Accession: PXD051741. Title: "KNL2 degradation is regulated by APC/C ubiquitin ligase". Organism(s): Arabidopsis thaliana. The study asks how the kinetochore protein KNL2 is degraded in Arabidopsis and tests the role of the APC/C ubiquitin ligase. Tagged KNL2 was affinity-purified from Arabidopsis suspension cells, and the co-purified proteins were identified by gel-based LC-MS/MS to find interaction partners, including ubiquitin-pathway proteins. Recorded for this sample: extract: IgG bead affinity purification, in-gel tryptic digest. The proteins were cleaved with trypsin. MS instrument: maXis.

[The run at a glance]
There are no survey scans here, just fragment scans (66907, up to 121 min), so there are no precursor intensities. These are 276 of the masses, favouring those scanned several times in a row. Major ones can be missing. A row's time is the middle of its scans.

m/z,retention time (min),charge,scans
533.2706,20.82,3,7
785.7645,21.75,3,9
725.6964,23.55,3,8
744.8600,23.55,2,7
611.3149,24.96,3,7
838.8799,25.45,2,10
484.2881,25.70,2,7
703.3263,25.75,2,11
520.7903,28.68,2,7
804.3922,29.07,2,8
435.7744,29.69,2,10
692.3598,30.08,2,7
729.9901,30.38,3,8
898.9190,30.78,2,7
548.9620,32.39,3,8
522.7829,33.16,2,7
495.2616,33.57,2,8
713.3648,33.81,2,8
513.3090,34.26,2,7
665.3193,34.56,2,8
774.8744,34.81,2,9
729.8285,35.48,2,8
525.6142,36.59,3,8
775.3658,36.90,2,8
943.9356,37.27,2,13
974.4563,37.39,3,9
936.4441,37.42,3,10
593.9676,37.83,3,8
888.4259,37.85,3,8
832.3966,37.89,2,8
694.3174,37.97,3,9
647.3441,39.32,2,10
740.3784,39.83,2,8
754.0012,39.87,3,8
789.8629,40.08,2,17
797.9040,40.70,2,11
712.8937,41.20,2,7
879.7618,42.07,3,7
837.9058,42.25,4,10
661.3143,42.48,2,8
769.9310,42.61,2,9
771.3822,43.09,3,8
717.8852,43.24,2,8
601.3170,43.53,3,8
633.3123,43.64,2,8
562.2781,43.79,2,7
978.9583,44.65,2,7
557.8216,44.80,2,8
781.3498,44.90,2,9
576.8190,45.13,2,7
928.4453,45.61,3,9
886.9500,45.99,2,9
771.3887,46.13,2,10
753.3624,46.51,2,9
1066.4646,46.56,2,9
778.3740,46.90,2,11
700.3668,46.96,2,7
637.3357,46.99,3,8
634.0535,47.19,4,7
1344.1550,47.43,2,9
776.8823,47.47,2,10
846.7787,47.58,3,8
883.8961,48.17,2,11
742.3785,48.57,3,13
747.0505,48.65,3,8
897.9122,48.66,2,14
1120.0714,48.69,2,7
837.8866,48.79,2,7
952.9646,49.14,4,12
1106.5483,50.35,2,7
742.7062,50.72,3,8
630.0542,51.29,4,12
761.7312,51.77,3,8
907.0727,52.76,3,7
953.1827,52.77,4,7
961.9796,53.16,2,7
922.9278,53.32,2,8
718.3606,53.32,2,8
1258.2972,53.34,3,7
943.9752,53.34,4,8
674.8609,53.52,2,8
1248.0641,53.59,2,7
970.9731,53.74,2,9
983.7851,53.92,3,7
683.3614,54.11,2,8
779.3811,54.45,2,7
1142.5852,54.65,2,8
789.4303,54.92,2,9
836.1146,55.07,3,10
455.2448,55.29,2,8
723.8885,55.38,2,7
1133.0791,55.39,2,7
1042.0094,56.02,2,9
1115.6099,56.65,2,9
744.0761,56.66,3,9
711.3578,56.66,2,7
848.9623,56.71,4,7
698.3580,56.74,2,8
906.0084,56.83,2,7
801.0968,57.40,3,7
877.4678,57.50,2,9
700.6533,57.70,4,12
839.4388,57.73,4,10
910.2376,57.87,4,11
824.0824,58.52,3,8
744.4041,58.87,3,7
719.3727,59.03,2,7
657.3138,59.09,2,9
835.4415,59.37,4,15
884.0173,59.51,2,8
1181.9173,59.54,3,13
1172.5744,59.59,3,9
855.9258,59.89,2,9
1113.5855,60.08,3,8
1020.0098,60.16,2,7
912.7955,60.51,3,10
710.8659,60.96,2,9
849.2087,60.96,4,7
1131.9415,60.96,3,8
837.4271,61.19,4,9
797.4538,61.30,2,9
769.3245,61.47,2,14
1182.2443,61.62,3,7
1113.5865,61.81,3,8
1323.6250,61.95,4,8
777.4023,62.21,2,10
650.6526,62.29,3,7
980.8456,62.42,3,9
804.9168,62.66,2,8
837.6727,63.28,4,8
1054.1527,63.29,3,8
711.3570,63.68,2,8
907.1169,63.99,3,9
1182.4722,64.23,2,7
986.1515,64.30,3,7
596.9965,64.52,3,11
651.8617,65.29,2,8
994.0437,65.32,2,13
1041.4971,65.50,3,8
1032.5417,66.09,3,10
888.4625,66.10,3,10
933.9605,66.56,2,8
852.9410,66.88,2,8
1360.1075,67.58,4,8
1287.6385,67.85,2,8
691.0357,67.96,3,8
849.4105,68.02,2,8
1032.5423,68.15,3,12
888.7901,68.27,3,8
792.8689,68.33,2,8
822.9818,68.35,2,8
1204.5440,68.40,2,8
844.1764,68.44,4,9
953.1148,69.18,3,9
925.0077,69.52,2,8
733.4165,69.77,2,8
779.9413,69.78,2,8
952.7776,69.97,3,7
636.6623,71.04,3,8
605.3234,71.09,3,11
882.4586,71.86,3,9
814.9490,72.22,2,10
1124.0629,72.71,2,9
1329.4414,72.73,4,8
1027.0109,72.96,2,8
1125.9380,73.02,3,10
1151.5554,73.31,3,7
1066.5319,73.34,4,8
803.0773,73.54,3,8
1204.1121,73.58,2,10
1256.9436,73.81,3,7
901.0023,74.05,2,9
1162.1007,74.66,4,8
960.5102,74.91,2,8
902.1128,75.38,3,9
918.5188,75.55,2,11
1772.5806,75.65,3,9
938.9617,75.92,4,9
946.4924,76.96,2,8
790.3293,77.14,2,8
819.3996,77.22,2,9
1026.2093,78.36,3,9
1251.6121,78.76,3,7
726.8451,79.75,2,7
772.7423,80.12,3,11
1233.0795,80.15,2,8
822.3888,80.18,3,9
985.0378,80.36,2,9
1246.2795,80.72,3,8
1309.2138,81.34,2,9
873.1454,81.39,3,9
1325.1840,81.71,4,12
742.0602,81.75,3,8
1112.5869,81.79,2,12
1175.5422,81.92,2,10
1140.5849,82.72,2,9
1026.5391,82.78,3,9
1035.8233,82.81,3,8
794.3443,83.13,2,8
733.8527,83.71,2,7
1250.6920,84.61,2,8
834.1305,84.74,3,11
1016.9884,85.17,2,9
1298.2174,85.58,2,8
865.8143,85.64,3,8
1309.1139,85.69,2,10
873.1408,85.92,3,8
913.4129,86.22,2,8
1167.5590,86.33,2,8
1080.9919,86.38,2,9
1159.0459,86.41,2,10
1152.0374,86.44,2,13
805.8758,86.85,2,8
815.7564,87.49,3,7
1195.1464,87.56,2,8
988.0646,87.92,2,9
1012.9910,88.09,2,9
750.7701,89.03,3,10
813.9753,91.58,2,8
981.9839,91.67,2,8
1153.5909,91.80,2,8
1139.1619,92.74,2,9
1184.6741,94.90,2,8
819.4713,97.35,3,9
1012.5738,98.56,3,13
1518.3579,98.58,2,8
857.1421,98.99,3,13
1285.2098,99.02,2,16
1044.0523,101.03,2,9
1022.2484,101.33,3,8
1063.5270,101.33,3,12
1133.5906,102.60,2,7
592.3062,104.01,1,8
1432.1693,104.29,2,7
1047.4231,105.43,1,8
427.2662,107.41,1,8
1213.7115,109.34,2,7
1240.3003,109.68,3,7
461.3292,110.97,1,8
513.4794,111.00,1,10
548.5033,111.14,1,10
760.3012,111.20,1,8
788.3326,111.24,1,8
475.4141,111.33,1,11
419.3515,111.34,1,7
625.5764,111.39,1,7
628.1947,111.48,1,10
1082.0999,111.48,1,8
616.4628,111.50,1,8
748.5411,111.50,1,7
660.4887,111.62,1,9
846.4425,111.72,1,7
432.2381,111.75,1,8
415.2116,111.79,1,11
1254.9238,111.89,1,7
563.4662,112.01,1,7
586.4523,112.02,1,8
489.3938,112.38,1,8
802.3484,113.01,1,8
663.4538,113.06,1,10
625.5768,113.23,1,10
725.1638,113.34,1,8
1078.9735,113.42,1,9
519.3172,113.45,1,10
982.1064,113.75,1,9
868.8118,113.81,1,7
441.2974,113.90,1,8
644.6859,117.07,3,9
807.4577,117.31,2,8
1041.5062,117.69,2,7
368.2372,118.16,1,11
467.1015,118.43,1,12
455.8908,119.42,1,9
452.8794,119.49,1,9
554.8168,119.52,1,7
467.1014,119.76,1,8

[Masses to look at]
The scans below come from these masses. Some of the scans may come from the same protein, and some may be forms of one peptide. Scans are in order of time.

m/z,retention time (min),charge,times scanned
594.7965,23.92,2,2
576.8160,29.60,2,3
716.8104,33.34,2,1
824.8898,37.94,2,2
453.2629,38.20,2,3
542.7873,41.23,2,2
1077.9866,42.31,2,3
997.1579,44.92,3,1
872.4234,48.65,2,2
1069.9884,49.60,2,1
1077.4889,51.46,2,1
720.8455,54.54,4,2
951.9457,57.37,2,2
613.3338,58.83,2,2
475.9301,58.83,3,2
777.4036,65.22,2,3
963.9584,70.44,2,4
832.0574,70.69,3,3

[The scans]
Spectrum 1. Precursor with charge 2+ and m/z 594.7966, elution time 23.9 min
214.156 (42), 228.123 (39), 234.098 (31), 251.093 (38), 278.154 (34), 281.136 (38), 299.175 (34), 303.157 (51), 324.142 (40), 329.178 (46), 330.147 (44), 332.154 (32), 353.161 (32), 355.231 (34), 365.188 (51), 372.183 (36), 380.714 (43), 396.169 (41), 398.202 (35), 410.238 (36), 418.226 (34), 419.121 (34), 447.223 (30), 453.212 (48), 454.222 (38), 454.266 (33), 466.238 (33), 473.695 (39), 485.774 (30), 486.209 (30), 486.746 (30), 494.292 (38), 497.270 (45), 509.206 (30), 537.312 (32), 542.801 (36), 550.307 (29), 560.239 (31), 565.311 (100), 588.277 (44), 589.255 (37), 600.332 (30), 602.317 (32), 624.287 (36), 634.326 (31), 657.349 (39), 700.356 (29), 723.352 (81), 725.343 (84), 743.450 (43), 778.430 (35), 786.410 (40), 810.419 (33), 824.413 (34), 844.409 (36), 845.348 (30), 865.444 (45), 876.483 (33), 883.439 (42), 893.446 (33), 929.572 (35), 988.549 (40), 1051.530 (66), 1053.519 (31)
Putative peptide: HGTGIVC(cam)VSMK (99%)
Matched peaks: y2 278.154 | y3 365.188 | y5 624.287 | y6 723.352 | y8 893.446 | y10 1051.530 | b4 353.161 | b5 466.238 | b6 565.311 | b7 725.343 | b8 824.413 | y4-17 447.223 | a6 537.312

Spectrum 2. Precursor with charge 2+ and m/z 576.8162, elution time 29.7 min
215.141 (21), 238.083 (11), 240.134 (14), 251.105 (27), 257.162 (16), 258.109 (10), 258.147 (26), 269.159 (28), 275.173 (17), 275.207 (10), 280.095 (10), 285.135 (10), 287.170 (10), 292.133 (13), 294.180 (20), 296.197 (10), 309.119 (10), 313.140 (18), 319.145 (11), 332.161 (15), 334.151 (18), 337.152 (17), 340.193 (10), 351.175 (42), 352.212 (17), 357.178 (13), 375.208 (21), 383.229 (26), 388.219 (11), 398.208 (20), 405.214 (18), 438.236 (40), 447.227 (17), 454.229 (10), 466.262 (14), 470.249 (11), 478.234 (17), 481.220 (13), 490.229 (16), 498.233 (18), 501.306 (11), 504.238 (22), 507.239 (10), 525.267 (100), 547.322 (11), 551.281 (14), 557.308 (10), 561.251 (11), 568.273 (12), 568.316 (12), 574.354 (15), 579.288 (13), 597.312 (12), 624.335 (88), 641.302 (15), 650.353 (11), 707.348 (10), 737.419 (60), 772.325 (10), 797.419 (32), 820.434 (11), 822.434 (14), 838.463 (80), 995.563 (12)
Putative peptide: GTGVTIVSYQK (99%)
Matched peaks: y2 275.173 | y3 438.236 | y4 525.267 | y5 624.335 | y6 737.419 | y7 838.463 | y2-18 257.162 | y2-17 258.147 | b5-18 398.208

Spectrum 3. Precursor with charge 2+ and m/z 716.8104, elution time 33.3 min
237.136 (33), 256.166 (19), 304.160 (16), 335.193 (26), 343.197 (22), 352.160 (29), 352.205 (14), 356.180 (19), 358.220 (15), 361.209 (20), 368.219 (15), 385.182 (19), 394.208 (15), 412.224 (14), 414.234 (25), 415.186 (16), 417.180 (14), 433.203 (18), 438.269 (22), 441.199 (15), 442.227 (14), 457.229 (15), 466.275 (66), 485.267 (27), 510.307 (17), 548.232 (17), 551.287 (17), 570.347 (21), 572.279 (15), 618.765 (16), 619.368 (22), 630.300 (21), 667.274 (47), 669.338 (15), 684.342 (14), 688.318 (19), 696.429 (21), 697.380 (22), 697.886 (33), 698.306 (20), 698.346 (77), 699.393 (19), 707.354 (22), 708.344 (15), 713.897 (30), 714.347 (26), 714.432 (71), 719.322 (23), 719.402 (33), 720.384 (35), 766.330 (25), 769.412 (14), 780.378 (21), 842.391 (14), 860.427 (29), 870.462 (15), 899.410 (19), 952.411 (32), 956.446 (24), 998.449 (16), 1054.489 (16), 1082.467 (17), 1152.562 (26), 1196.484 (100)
Putative peptide: VHDEWFADEER (99%)
Matched peaks: y2 304.160 | y3 433.203 | y4 548.232 | y6 766.330 | y7 952.411 | y9 1196.484 | b2 237.136 | b3 352.160 | b5 667.274 | y3-18 415.186

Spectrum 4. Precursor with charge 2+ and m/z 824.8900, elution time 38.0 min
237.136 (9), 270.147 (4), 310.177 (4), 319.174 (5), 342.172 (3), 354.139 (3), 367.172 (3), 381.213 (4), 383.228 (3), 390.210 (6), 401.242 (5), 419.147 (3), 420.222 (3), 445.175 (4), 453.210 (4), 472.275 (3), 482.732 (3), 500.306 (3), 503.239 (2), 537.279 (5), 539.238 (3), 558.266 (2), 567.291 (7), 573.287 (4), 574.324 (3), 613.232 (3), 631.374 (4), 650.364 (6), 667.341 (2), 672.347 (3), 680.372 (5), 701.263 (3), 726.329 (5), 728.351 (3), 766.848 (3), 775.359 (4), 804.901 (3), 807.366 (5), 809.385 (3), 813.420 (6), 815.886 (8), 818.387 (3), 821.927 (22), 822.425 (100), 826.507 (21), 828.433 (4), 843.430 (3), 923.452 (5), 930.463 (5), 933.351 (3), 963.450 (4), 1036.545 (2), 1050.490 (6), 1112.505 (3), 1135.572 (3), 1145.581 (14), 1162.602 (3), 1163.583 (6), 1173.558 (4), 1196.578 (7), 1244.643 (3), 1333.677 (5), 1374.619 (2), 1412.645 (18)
Putative peptide: VHSEC(cam)LTGDIFGSAR (99%)
Matched peaks: y4 390.210 | y5 537.279 | y6 650.364 | y9 923.452 | y10 1036.545 | y11 1196.578 | y13 1412.645 | y14^2 775.359 | b2 237.136 | b4 453.210 | b6 726.329 | b10 1112.505 | y14-17^2 766.848 | precursor-18^2 815.886 | int(HSE) 354.139

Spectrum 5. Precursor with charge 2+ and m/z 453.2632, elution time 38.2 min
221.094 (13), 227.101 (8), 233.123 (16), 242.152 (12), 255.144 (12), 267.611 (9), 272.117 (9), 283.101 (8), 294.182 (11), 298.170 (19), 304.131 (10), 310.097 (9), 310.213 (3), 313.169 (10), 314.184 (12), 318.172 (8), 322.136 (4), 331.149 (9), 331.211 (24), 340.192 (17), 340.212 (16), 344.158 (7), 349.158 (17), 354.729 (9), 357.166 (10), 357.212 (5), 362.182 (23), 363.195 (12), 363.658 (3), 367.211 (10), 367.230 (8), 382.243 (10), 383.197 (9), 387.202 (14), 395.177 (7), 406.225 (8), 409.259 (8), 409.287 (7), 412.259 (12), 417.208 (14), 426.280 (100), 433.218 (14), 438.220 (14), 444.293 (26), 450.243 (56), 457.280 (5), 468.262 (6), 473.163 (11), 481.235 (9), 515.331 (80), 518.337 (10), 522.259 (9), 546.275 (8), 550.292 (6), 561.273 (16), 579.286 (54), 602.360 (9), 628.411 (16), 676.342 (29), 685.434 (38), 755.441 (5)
Putative peptide: GYGLAIVGR (99%)
Matched peaks: y3 331.211 | y4 444.293 | y5 515.331 | y6 628.411 | y7 685.434 | b2 221.094 | y3-17 314.184 | y4-18 426.280 | int(GLA) 242.152

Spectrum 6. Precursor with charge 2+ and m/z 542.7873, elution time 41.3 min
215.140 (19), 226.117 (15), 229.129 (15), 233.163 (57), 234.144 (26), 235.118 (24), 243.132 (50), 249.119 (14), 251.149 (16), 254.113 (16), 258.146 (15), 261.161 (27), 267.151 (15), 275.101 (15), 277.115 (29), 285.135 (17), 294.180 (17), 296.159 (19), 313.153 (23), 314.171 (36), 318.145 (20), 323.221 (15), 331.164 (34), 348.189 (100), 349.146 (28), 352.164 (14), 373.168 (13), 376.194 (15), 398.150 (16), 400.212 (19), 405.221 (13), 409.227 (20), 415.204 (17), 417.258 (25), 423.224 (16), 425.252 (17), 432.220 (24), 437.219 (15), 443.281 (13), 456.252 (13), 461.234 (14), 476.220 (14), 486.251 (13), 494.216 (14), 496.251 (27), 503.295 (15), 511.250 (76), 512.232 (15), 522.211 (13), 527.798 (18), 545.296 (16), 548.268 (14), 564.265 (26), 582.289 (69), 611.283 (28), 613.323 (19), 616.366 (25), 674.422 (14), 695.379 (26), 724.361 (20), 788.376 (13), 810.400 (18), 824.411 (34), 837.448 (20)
Putative peptide: LFEIAYNSK (99%)
Matched peaks: y2 234.144 | y3 348.189 | y4 511.250 | y5 582.289 | y6 695.379 | y7 824.411 | y8^2 486.251 | b2 261.161 | b4 503.295 | y3-17 331.164 | y4-17 494.216 | a2 233.163 | int(EIA) 314.171

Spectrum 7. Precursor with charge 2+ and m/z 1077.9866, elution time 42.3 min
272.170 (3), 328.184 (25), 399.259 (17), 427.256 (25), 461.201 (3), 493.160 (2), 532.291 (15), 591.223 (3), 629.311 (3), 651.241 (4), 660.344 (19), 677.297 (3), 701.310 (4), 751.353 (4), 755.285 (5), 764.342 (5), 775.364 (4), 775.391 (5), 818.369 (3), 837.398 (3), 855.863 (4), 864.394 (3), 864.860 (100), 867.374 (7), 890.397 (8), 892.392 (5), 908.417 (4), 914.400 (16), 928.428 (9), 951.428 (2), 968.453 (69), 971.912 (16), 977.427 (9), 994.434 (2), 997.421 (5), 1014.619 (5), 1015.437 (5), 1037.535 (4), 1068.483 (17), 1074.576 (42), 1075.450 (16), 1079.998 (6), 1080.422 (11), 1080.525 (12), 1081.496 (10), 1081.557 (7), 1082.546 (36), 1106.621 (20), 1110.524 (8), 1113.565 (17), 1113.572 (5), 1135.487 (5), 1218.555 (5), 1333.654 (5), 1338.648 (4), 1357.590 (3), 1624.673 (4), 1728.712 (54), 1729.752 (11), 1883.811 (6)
Putative peptide: LVDVPEM(ox)NYTSDDQPYPR (99%)
Matched peaks: y2 272.170 | y4 532.291 | y5 660.344 | y6 775.364 | y7 890.397 | y8 977.427 | y14 1728.712 | y14^2 864.860 | y15^2 914.400 | y16^2 971.912 | b3 328.184 | b4 427.256 | b16 1883.811 | y14-18^2 855.863 | a4 399.259 | int(PEM(ox)NY) 651.241

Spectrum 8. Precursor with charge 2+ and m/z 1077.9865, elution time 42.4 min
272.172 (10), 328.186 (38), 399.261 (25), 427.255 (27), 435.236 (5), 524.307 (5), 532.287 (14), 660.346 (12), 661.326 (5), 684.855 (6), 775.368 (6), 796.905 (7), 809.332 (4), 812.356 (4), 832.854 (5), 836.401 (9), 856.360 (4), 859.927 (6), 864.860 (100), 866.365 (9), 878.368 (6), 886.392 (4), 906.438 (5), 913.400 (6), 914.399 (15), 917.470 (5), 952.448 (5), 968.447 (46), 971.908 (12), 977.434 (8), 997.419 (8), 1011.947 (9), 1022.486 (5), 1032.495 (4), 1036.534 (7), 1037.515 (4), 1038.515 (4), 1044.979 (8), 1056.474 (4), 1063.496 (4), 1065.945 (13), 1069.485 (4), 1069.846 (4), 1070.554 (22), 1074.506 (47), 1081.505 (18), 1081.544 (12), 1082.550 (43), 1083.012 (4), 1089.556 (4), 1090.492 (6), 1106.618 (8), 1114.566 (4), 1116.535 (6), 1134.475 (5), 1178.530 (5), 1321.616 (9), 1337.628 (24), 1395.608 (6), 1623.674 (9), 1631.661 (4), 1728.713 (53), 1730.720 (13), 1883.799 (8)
Same precursor as scan 7 and at about the same time. Recurring here: that scan's y4, y5, y6, y8, y14, y14^2, y15^2 and y16^2.
Putative peptide: LVDVPEM(ox)NYTSDDQPYPR (99%)
Matched peaks: y2 272.172 | y3 435.236 | y4 532.287 | y5 660.346 | y6 775.368 | y8 977.434 | y13 1631.661 | y14 1728.713 | y14^2 864.860 | y15^2 914.399 | y16^2 971.908 | b3 328.186 | b4 427.255 | b5 524.307 | b10 1178.530 | b14 1623.674 | b16 1883.799 | a4 399.261

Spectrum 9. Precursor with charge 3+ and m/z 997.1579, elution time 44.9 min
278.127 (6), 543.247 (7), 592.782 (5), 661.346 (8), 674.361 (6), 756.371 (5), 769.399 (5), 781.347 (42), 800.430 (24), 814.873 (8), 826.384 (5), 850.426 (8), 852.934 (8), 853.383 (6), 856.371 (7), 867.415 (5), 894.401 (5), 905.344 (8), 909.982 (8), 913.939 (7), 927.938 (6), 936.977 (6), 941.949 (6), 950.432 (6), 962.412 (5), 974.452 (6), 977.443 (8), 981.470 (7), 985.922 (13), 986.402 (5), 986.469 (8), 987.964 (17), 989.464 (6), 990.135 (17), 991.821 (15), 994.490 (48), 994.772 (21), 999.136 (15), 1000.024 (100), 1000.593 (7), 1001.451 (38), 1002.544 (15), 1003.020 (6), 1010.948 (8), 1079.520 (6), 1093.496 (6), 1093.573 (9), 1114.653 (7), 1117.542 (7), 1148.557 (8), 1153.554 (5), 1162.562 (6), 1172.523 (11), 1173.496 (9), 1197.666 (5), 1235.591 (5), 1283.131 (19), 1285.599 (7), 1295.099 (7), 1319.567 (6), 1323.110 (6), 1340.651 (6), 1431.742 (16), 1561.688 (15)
Putative peptide: SSLHPFSPPKPEDIATIC(cam)YTSGTTGTPK (60%) / other (40%)
Matched peaks: y7 661.346 | y11 1172.523 | y12 1285.599 | y21^2 1117.542 | y24^2 1283.131 | b7 756.371 | b16^2 852.934 | b25^2 1323.110 | y10-18 994.490 | b23-17^2 1235.591

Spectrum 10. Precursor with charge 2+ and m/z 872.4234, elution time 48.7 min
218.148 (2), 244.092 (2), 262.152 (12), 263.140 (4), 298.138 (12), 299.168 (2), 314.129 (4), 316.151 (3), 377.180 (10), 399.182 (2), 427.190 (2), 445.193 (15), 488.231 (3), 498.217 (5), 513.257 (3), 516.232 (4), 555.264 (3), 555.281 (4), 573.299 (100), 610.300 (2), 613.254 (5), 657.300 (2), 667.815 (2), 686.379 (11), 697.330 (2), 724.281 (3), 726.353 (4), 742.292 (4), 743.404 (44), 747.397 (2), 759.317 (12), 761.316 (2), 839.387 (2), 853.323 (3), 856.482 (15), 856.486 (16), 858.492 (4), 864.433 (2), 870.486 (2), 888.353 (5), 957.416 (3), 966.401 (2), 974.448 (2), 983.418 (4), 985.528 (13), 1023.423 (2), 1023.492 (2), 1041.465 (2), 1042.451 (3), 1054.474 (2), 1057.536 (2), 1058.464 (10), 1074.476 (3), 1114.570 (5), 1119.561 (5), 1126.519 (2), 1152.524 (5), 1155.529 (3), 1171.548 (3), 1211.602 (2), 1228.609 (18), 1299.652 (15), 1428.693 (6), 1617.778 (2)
Putative peptide: DTVEANEELGLPVDSR (99%)
Matched peaks: y2 262.152 | y3 377.180 | y5 573.299 | y6 686.379 | y7 743.404 | y8 856.486 | y9 985.528 | y10 1114.570 | y11 1228.609 | y12 1299.652 | y13 1428.693 | b3 316.151 | b4 445.193 | b5 516.232 | b7 759.317 | b8 888.353 | b10 1058.464 | b11 1171.548 | y5-18 555.281 | y11-17 1211.602 | b3-18 298.138 | b5-18 498.217 | b6-17 613.254 | b7-17 742.292 | b9-18 983.418 | a5 488.231 | int(NE) 244.092

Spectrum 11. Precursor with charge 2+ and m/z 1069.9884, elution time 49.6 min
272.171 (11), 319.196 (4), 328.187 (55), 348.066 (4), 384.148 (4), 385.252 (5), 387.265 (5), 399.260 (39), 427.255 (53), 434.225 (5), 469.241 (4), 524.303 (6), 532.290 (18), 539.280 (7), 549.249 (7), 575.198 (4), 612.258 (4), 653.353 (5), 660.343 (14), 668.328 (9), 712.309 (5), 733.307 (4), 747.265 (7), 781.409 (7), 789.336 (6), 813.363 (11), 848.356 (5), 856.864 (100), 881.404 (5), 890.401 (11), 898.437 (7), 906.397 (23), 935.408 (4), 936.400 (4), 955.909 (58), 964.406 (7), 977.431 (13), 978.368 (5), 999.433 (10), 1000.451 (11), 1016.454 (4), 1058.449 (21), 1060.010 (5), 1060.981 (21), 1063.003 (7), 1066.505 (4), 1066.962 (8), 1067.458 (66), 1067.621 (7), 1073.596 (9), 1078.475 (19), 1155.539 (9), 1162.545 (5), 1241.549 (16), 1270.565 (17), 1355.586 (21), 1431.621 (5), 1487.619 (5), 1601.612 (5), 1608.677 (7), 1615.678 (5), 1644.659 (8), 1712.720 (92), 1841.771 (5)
Relative to scan 8, the neutral mass is about 16.00 Da lighter. Shared peaks include scan 8's b3, b4, b5, y2, y4, y5 and y8. Shifted by that mass, divided by the ion's charge: that scan's b10 to 1162.545, y13 to 1615.678, y14 to 1712.720, y14^2 to 856.864, y15^2 to 906.397.
Putative peptide: LVDVPEMNYTSDDQPYPR (99%)
Matched peaks: y2 272.171 | y4 532.290 | y5 660.343 | y7 890.401 | y8 977.431 | y9 1078.475 | y10 1241.549 | y11 1355.586 | y13 1615.678 | y14 1712.720 | y14^2 856.864 | y15^2 906.397 | b3 328.187 | b4 427.255 | b5 524.303 | b6 653.353 | b8 898.437 | b10 1162.545 | y14-17^2 848.356 | b8-17 881.404 | a4 399.260 | precursor-18^2 1060.981
Probable second peptide in the scan: DNPGLDDDDDSAELESGTFK, 2+, precursor 1070.45. Ions: b4 384.148 | y5 539.280 | b6 612.258 | y6 668.328 | y7 781.409 | b15 1601.612

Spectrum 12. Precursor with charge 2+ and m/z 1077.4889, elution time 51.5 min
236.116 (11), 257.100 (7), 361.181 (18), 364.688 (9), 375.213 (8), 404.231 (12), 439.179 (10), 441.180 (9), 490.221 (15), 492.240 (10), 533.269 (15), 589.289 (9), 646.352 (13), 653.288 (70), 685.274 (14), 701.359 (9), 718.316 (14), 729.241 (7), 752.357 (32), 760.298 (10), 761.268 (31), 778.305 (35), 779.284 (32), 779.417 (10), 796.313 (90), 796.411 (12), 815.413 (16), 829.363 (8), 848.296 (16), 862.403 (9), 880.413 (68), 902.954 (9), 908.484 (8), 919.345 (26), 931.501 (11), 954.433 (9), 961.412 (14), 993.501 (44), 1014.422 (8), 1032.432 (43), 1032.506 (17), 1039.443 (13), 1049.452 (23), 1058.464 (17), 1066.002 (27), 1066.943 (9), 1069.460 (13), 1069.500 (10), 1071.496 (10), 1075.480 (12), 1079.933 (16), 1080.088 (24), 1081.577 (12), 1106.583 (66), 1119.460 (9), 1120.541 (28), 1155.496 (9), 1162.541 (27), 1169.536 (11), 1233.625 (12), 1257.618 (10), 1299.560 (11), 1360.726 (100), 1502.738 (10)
Putative peptide: C(cam)DC(cam)GNQLALSMQQIEATGR with an M+2 precursor (70%) / other (30%)
Matched peaks: y4 404.231 | y5 533.269 | y6 646.352 | y10 1120.541 | y11 1233.625 | b7 848.296 | b8 919.345 | b9 1032.432 | b10 1119.460 | b9-18 1014.422

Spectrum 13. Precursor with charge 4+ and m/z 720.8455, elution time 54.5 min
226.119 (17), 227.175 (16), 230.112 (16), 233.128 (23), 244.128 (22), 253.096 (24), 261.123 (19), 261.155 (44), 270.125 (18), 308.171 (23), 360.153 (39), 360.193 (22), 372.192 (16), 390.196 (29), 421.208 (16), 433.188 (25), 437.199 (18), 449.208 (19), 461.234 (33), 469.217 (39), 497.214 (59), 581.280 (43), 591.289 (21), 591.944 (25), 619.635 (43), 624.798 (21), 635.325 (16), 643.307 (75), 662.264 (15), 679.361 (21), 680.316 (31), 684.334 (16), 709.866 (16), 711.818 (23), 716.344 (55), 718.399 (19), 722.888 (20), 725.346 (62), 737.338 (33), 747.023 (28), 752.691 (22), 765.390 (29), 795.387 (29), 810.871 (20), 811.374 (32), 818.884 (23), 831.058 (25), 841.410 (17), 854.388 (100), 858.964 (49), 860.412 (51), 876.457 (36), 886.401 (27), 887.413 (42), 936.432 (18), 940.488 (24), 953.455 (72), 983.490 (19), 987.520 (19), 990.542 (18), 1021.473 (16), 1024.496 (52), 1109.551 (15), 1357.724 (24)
Putative peptide: FPDHPEIGTLHDNFVHAVETYAENK (99%)
Matched peaks: y2 261.155 | y3 390.196 | y4 461.234 | y6 725.346 | y7 854.388 | y8 953.455 | y9 1024.496 | y10^2 581.280 | y14^2 818.884 | y15^2 887.413 | y15^3 591.944 | y21^3 795.387 | b3 360.153 | b4 497.214 | b12^2 680.316 | b13^2 737.338 | b14^2 810.871 | b15^2 860.412 | b16^3 619.635 | b17^3 643.307 | b22^3 831.058 | y2-17 244.128 | y3-18 372.192 | y8-17 936.432 | a4 469.217 | precursor-18^4 716.344 | int(VHA) 308.171 | b14^2 iso1 811.374

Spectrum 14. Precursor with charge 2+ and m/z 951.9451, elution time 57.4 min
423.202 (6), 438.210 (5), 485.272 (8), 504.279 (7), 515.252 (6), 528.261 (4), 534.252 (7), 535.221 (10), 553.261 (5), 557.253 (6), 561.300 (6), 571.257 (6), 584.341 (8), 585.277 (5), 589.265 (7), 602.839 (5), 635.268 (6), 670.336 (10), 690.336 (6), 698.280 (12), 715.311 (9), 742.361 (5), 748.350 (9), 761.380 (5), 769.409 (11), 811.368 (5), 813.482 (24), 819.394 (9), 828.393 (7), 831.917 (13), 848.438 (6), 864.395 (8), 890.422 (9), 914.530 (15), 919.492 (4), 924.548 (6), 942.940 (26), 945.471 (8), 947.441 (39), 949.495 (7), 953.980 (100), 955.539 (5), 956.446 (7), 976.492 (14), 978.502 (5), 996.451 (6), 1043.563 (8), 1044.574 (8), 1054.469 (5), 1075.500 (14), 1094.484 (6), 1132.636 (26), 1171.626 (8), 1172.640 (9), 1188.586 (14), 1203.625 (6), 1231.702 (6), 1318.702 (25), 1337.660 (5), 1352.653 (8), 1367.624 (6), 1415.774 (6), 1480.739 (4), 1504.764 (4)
Putative peptide: QFFEYLQGEAESGLER (99%)
Matched peaks: y5 561.300 | y6 690.336 | y7 761.380 | y8 890.422 | y9 947.441 | y10 1075.500 | y11 1188.586 | b3 423.202 | b5 715.311 | b6 828.393 | b7 956.446 | b4-17 535.221 | b5-17 698.280 | b6-17 811.368 | b8-17 996.451 | precursor-18^2 942.940 | int(FEYL) 553.261

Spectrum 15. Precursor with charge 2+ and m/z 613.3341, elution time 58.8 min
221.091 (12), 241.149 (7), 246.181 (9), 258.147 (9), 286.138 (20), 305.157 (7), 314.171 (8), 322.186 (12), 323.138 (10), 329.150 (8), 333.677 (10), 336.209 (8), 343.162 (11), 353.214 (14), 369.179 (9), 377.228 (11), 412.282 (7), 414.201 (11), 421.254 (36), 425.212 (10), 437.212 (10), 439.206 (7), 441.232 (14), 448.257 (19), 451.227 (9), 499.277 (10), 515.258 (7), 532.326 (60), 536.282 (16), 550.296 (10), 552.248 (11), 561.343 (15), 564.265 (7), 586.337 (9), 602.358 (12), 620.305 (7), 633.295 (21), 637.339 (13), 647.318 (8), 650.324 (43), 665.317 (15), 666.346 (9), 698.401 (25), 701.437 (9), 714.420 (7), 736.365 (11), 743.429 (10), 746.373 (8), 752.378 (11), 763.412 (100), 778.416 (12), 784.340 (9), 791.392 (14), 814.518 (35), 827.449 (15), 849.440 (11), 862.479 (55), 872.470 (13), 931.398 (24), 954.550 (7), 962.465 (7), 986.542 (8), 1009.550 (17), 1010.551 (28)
Putative peptide: LDGIEHIAMVK (99%)
Matched peaks: y2 246.181 | y3 377.228 | y4 448.257 | y5 561.343 | y6 698.401 | y7 827.449 | y9^2 499.277 | b3 286.138 | b6 665.317 | b7 778.416 | b8 849.440 | b6-18 647.318 | b9-18 962.465 | a3 258.147

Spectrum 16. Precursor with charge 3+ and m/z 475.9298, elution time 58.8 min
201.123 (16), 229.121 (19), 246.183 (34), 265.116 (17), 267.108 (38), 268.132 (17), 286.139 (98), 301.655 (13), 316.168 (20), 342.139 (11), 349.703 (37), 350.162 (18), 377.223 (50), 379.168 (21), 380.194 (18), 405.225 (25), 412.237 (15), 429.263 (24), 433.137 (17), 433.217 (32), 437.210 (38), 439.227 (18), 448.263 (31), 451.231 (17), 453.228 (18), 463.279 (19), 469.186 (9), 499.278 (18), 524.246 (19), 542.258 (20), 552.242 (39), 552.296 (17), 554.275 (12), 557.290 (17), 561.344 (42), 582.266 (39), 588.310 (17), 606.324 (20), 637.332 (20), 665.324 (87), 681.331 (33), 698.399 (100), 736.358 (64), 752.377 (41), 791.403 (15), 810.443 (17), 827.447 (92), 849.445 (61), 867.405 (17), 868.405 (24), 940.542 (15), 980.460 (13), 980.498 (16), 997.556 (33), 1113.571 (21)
Relative to scan 15, this peptide measures about 200.11 Da heavier. Recurring here: scan 15's y2, y3, y4, y5, y6, y7 and y9^2.
Putative peptide: SILDGIEHIAMVK (99%)
Matched peaks: y2 246.183 | y3 377.223 | y4 448.263 | y5 561.344 | y6 698.399 | y6^2 349.703 | y7 827.447 | y8 940.542 | y9 997.556 | y9^2 499.278 | b2 201.123 | b8^2 433.217 | y7-18^2 405.225 | int(LDG) 286.139 | int(IAM) 316.168 | int(IEH) 380.194 | int(EHIA) 451.231 | int(HIAM) 453.228

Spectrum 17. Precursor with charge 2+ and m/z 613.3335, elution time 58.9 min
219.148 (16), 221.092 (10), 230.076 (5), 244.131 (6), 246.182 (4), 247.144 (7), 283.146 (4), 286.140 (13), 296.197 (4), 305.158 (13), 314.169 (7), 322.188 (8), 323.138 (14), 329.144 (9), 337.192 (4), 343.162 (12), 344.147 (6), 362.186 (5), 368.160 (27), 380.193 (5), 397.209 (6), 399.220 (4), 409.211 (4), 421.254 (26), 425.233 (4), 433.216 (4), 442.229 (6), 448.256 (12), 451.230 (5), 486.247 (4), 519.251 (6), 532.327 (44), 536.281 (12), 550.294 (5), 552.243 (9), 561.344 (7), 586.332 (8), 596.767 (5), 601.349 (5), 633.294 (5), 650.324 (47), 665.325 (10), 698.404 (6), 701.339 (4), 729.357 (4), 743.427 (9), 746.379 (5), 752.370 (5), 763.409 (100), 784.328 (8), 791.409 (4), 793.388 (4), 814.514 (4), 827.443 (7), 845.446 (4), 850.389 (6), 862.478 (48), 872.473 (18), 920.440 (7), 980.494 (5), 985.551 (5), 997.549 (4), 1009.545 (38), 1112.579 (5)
Same precursor as scan 15 and at about the same time. Recurring here: that scan's b3, b6, y2, y4, y5, y6 and y7.
Putative peptide: LDGIEHIAMVK (90%)
Matched peaks: y2 246.182 | y4 448.256 | y5 561.344 | y6 698.404 | y7 827.443 | y9 997.549 | y10 1112.579 | b3 286.140 | b4 399.220 | b6 665.325 | b8^2 425.233 | b9 980.494

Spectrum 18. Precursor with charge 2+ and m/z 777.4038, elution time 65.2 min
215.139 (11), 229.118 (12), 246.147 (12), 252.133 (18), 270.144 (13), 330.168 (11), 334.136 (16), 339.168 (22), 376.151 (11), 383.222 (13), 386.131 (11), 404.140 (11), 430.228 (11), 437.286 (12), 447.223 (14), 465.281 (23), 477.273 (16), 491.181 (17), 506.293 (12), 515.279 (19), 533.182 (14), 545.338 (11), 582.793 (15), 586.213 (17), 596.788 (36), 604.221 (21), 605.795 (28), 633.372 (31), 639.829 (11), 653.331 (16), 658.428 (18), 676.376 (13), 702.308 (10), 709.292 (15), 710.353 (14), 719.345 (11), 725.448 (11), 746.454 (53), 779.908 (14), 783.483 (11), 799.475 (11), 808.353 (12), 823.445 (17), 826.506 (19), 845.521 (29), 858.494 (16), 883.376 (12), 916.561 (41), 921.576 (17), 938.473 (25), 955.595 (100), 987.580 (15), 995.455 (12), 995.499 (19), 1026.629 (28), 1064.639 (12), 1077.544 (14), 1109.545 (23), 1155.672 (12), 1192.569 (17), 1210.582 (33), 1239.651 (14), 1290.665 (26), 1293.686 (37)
Putative peptide: LM(ox)DDFAVLRPTIF (99%)
Matched peaks: y4 477.273 | y5 633.372 | y6 746.454 | y7 845.521 | y8 916.561 | y11 1293.686 | b3 376.151 | b4 491.181 | b6 709.292 | b7 808.353 | b9 1077.544

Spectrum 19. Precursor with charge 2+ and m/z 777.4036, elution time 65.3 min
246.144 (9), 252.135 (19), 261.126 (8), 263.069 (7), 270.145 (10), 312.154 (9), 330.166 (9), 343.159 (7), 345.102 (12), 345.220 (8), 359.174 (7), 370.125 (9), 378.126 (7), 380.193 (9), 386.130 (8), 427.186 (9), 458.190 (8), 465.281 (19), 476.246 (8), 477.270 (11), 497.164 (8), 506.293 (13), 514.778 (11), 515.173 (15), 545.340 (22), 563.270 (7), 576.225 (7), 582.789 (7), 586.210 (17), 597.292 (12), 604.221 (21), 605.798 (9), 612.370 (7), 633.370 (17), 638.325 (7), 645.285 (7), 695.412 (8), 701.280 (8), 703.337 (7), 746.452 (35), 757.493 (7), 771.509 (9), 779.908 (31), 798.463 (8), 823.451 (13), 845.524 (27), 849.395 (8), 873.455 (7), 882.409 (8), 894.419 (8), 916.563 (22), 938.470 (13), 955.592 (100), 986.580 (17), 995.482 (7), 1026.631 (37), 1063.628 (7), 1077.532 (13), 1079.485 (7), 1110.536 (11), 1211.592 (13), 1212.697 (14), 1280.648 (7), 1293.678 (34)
Same precursor as scan 18 and at about the same time. The peaks in common include scan 18's b9, y4, y5, y6, y7, y8 and y11.
Putative peptide: LM(ox)DDFAVLRPTIF (99%)
Matched peaks: y4 477.270 | y5 633.370 | y6 746.452 | y7 845.524 | y8 916.563 | y9 1063.628 | y11 1293.678 | b2 261.126 | b9 1077.532 | b11^2 638.325 | b3-64 312.154 | b6-64 645.285 | int(DDF) 378.126

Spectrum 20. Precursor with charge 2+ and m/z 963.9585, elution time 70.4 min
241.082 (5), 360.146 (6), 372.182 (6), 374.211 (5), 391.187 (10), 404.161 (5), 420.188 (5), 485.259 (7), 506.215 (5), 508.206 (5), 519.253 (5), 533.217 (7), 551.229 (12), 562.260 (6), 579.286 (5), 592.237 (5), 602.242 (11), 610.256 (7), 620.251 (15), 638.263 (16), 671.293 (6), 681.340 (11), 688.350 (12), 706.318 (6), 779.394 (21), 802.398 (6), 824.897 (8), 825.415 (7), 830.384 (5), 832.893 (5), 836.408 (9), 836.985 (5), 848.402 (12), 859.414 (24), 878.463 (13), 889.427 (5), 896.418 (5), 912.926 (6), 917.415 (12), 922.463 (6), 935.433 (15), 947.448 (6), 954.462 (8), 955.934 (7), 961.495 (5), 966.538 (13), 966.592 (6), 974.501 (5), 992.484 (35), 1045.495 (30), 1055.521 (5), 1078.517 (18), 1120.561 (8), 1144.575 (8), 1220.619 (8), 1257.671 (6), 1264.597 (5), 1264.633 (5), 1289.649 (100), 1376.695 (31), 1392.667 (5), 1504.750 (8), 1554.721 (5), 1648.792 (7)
Putative peptide: FMGSGASPLSPDVMDFLR (90%)
Matched peaks: y5 681.340 | y8 992.484 | y11 1289.649 | y12 1376.695 | y14 1504.750 | y16 1648.792 | y16^2 824.897 | b6 551.229 | b7 638.263 | b9 848.402 | b10 935.433 | b6-18 533.217 | b7-18 620.251 | b9-18 830.384 | b10-18 917.415

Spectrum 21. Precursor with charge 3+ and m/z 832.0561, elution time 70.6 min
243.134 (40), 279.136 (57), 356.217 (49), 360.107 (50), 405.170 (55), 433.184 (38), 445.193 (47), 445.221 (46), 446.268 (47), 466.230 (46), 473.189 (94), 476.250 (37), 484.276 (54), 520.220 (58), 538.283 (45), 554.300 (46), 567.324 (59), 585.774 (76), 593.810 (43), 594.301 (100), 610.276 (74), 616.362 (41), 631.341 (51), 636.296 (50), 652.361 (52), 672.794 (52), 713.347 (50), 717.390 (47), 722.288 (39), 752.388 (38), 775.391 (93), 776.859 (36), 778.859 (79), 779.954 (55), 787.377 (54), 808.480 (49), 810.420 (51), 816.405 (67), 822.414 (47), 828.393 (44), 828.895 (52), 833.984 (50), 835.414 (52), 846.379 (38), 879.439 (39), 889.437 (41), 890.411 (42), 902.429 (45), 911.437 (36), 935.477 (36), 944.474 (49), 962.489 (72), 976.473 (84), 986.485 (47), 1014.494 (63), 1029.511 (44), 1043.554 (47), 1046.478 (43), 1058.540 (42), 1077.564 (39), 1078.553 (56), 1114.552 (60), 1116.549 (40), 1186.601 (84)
Putative peptide: EDDLLSFTN(deam)GNTPLSNGSLIDDR (70%) / EDDLLSFTNGN(deam)TPLSNGSLIDDR (20%)
The fragments leave the site open.
Matched peaks for the first candidate: y3 405.170 | y5 631.341 | y7 775.391 | y8 889.437 | y8^2 445.221 | y9 976.473 | y11 1186.601 | y11^2 593.810 | y15^2 787.377 | y17^2 911.437 | b3 360.107 | b4 473.189 | y15-17^2 778.859 | y16-18^2 828.895 | y17-18^2 902.429 | y21-18^2 1116.549 | a4 445.193

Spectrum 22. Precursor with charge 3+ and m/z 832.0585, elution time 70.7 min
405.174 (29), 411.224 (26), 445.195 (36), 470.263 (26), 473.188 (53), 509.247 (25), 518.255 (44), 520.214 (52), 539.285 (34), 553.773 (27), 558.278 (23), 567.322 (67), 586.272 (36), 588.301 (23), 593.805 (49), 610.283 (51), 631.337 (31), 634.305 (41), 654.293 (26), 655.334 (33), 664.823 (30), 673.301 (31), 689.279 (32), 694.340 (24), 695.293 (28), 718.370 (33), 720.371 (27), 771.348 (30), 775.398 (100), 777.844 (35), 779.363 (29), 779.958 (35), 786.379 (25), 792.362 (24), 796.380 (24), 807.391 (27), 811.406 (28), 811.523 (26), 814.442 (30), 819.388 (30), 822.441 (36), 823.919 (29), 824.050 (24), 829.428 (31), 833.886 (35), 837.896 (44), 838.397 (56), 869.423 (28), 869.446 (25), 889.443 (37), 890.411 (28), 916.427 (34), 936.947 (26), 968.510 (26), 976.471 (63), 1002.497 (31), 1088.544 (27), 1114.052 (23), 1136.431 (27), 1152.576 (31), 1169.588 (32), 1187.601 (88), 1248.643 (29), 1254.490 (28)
Putative peptide: EDDLLSFTN(deam)GNTPLSNGSLIDDR (70%) / EDDLLSFTNGN(deam)TPLSNGSLIDDR (20%)
Matched peaks for the first candidate: y3 405.174 | y4 518.255 | y5 631.337 | y6 718.370 | y7 775.398 | y8 889.443 | y9 976.471 | y11^2 593.805 | y16^2 837.896 | b4 473.188 | b5 586.272 | b6 673.301 | y11-17 1169.588 | y19-18^2 1002.497 | a4 445.195 | a5 558.278 | y16^2 iso1 838.397

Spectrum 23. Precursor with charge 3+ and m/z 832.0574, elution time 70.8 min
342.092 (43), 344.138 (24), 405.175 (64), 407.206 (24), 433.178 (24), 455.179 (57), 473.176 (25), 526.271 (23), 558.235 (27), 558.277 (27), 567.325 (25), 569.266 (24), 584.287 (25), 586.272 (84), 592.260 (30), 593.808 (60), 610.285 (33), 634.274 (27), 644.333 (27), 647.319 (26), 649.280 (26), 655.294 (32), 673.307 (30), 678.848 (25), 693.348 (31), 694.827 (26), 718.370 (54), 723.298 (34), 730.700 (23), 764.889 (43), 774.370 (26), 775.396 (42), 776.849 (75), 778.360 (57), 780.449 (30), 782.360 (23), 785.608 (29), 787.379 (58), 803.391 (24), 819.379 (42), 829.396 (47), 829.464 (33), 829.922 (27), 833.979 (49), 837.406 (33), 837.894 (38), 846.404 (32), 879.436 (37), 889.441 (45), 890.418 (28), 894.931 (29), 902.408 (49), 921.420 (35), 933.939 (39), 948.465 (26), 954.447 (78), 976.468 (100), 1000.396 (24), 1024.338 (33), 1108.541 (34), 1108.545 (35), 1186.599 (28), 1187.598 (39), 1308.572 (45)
Putative peptide: EDDLLSFTN(deam)GNTPLSNGSLIDDR (65%) / EDDLLSFTNGN(deam)TPLSNGSLIDDR (30%)
The fragments leave the site open.
Matched peaks for the first candidate: y3 405.175 | y6 718.370 | y7 775.396 | y8 889.441 | y9 976.468 | y11 1186.599 | y11^2 593.808 | y12^2 644.333 | y15^2 787.379 | y16^2 837.894 | b5 586.272 | b6 673.307 | b8 921.420 | b12 1308.572 | y15-18^2 778.360 | y16-17^2 829.396 | b3-18 342.092 | b4-18 455.179 | b6-18 655.294 | a5 558.277 | y11 iso1 1187.598

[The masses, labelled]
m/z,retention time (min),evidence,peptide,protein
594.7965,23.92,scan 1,HGTGIVC(cam)VSMK,RIBA1 (or a close relative)
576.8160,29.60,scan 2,GTGVTIVSYQK,LACS7
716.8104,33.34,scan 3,VHDEWFADEER,ARI7
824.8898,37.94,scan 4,VHSEC(cam)LTGDIFGSAR,RIBA1 (or a close relative)
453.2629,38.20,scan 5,GYGLAIVGR,RIBA1
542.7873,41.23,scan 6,LFEIAYNSK,LACS7
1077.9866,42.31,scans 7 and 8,LVDVPEM(ox)NYTSDDQPYPR,LACS7
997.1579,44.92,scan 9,SSLHPFSPPKPEDIATIC(cam)YTSGTTGTPK (uncertain),"LACS7, if the peptide is right"
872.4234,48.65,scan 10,DTVEANEELGLPVDSR,RIBA1
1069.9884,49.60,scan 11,LVDVPEMNYTSDDQPYPR,LACS7
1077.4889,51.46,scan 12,C(cam)DC(cam)GNQLALSMQQIEATGR with an M+2 precursor (uncertain),"RIBA1, if the peptide is right"
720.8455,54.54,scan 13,FPDHPEIGTLHDNFVHAVETYAENK,LACS7
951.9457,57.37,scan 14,QFFEYLQGEAESGLER,ARI7 (or a close relative)
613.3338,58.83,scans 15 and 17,LDGIEHIAMVK,RIBA1
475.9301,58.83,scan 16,SILDGIEHIAMVK,RIBA1
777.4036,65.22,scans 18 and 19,LM(ox)DDFAVLRPTIF,LACS7
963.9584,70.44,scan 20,FMGSGASPLSPDVMDFLR,LACS7
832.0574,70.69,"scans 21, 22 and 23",EDDLLSFTN(deam)GNTPLSNGSLIDDR (site uncertain),RIBA1

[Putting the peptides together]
- Scans 1, 4, 5, 10, 15, 16, 17, 21, 22 and 23: 7 peptides of Bifunctional riboflavin biosynthesis protein RIBA 1, chloroplastic (RIBA1, P47924). These scans cover residues 63-85, 176-186, 355-367, 380-394, 444-459 and 491-499 of its 543 residues. 2 of the peptides could also come from a close relative. Scan 12 may belong here too.
- Scans 2, 6, 7, 8, 11, 13, 18, 19 and 20: 6 peptides of Long chain acyl-CoA synthetase 7, peroxisomal (LACS7, Q8LKS5). These scans cover residues 77-101, 233-243, 340-352, 380-388, 420-437 and 481-498 of its 700 residues. Scan 9 may belong here too.
- Scans 3 and 14: 2 peptides of Probable E3 ubiquitin-protein ligase ARI7 (ARI7, Q84RR0). These scans cover residues 104-114 and 450-465 of its 562 residues. 1 of the peptides could also come from a close relative.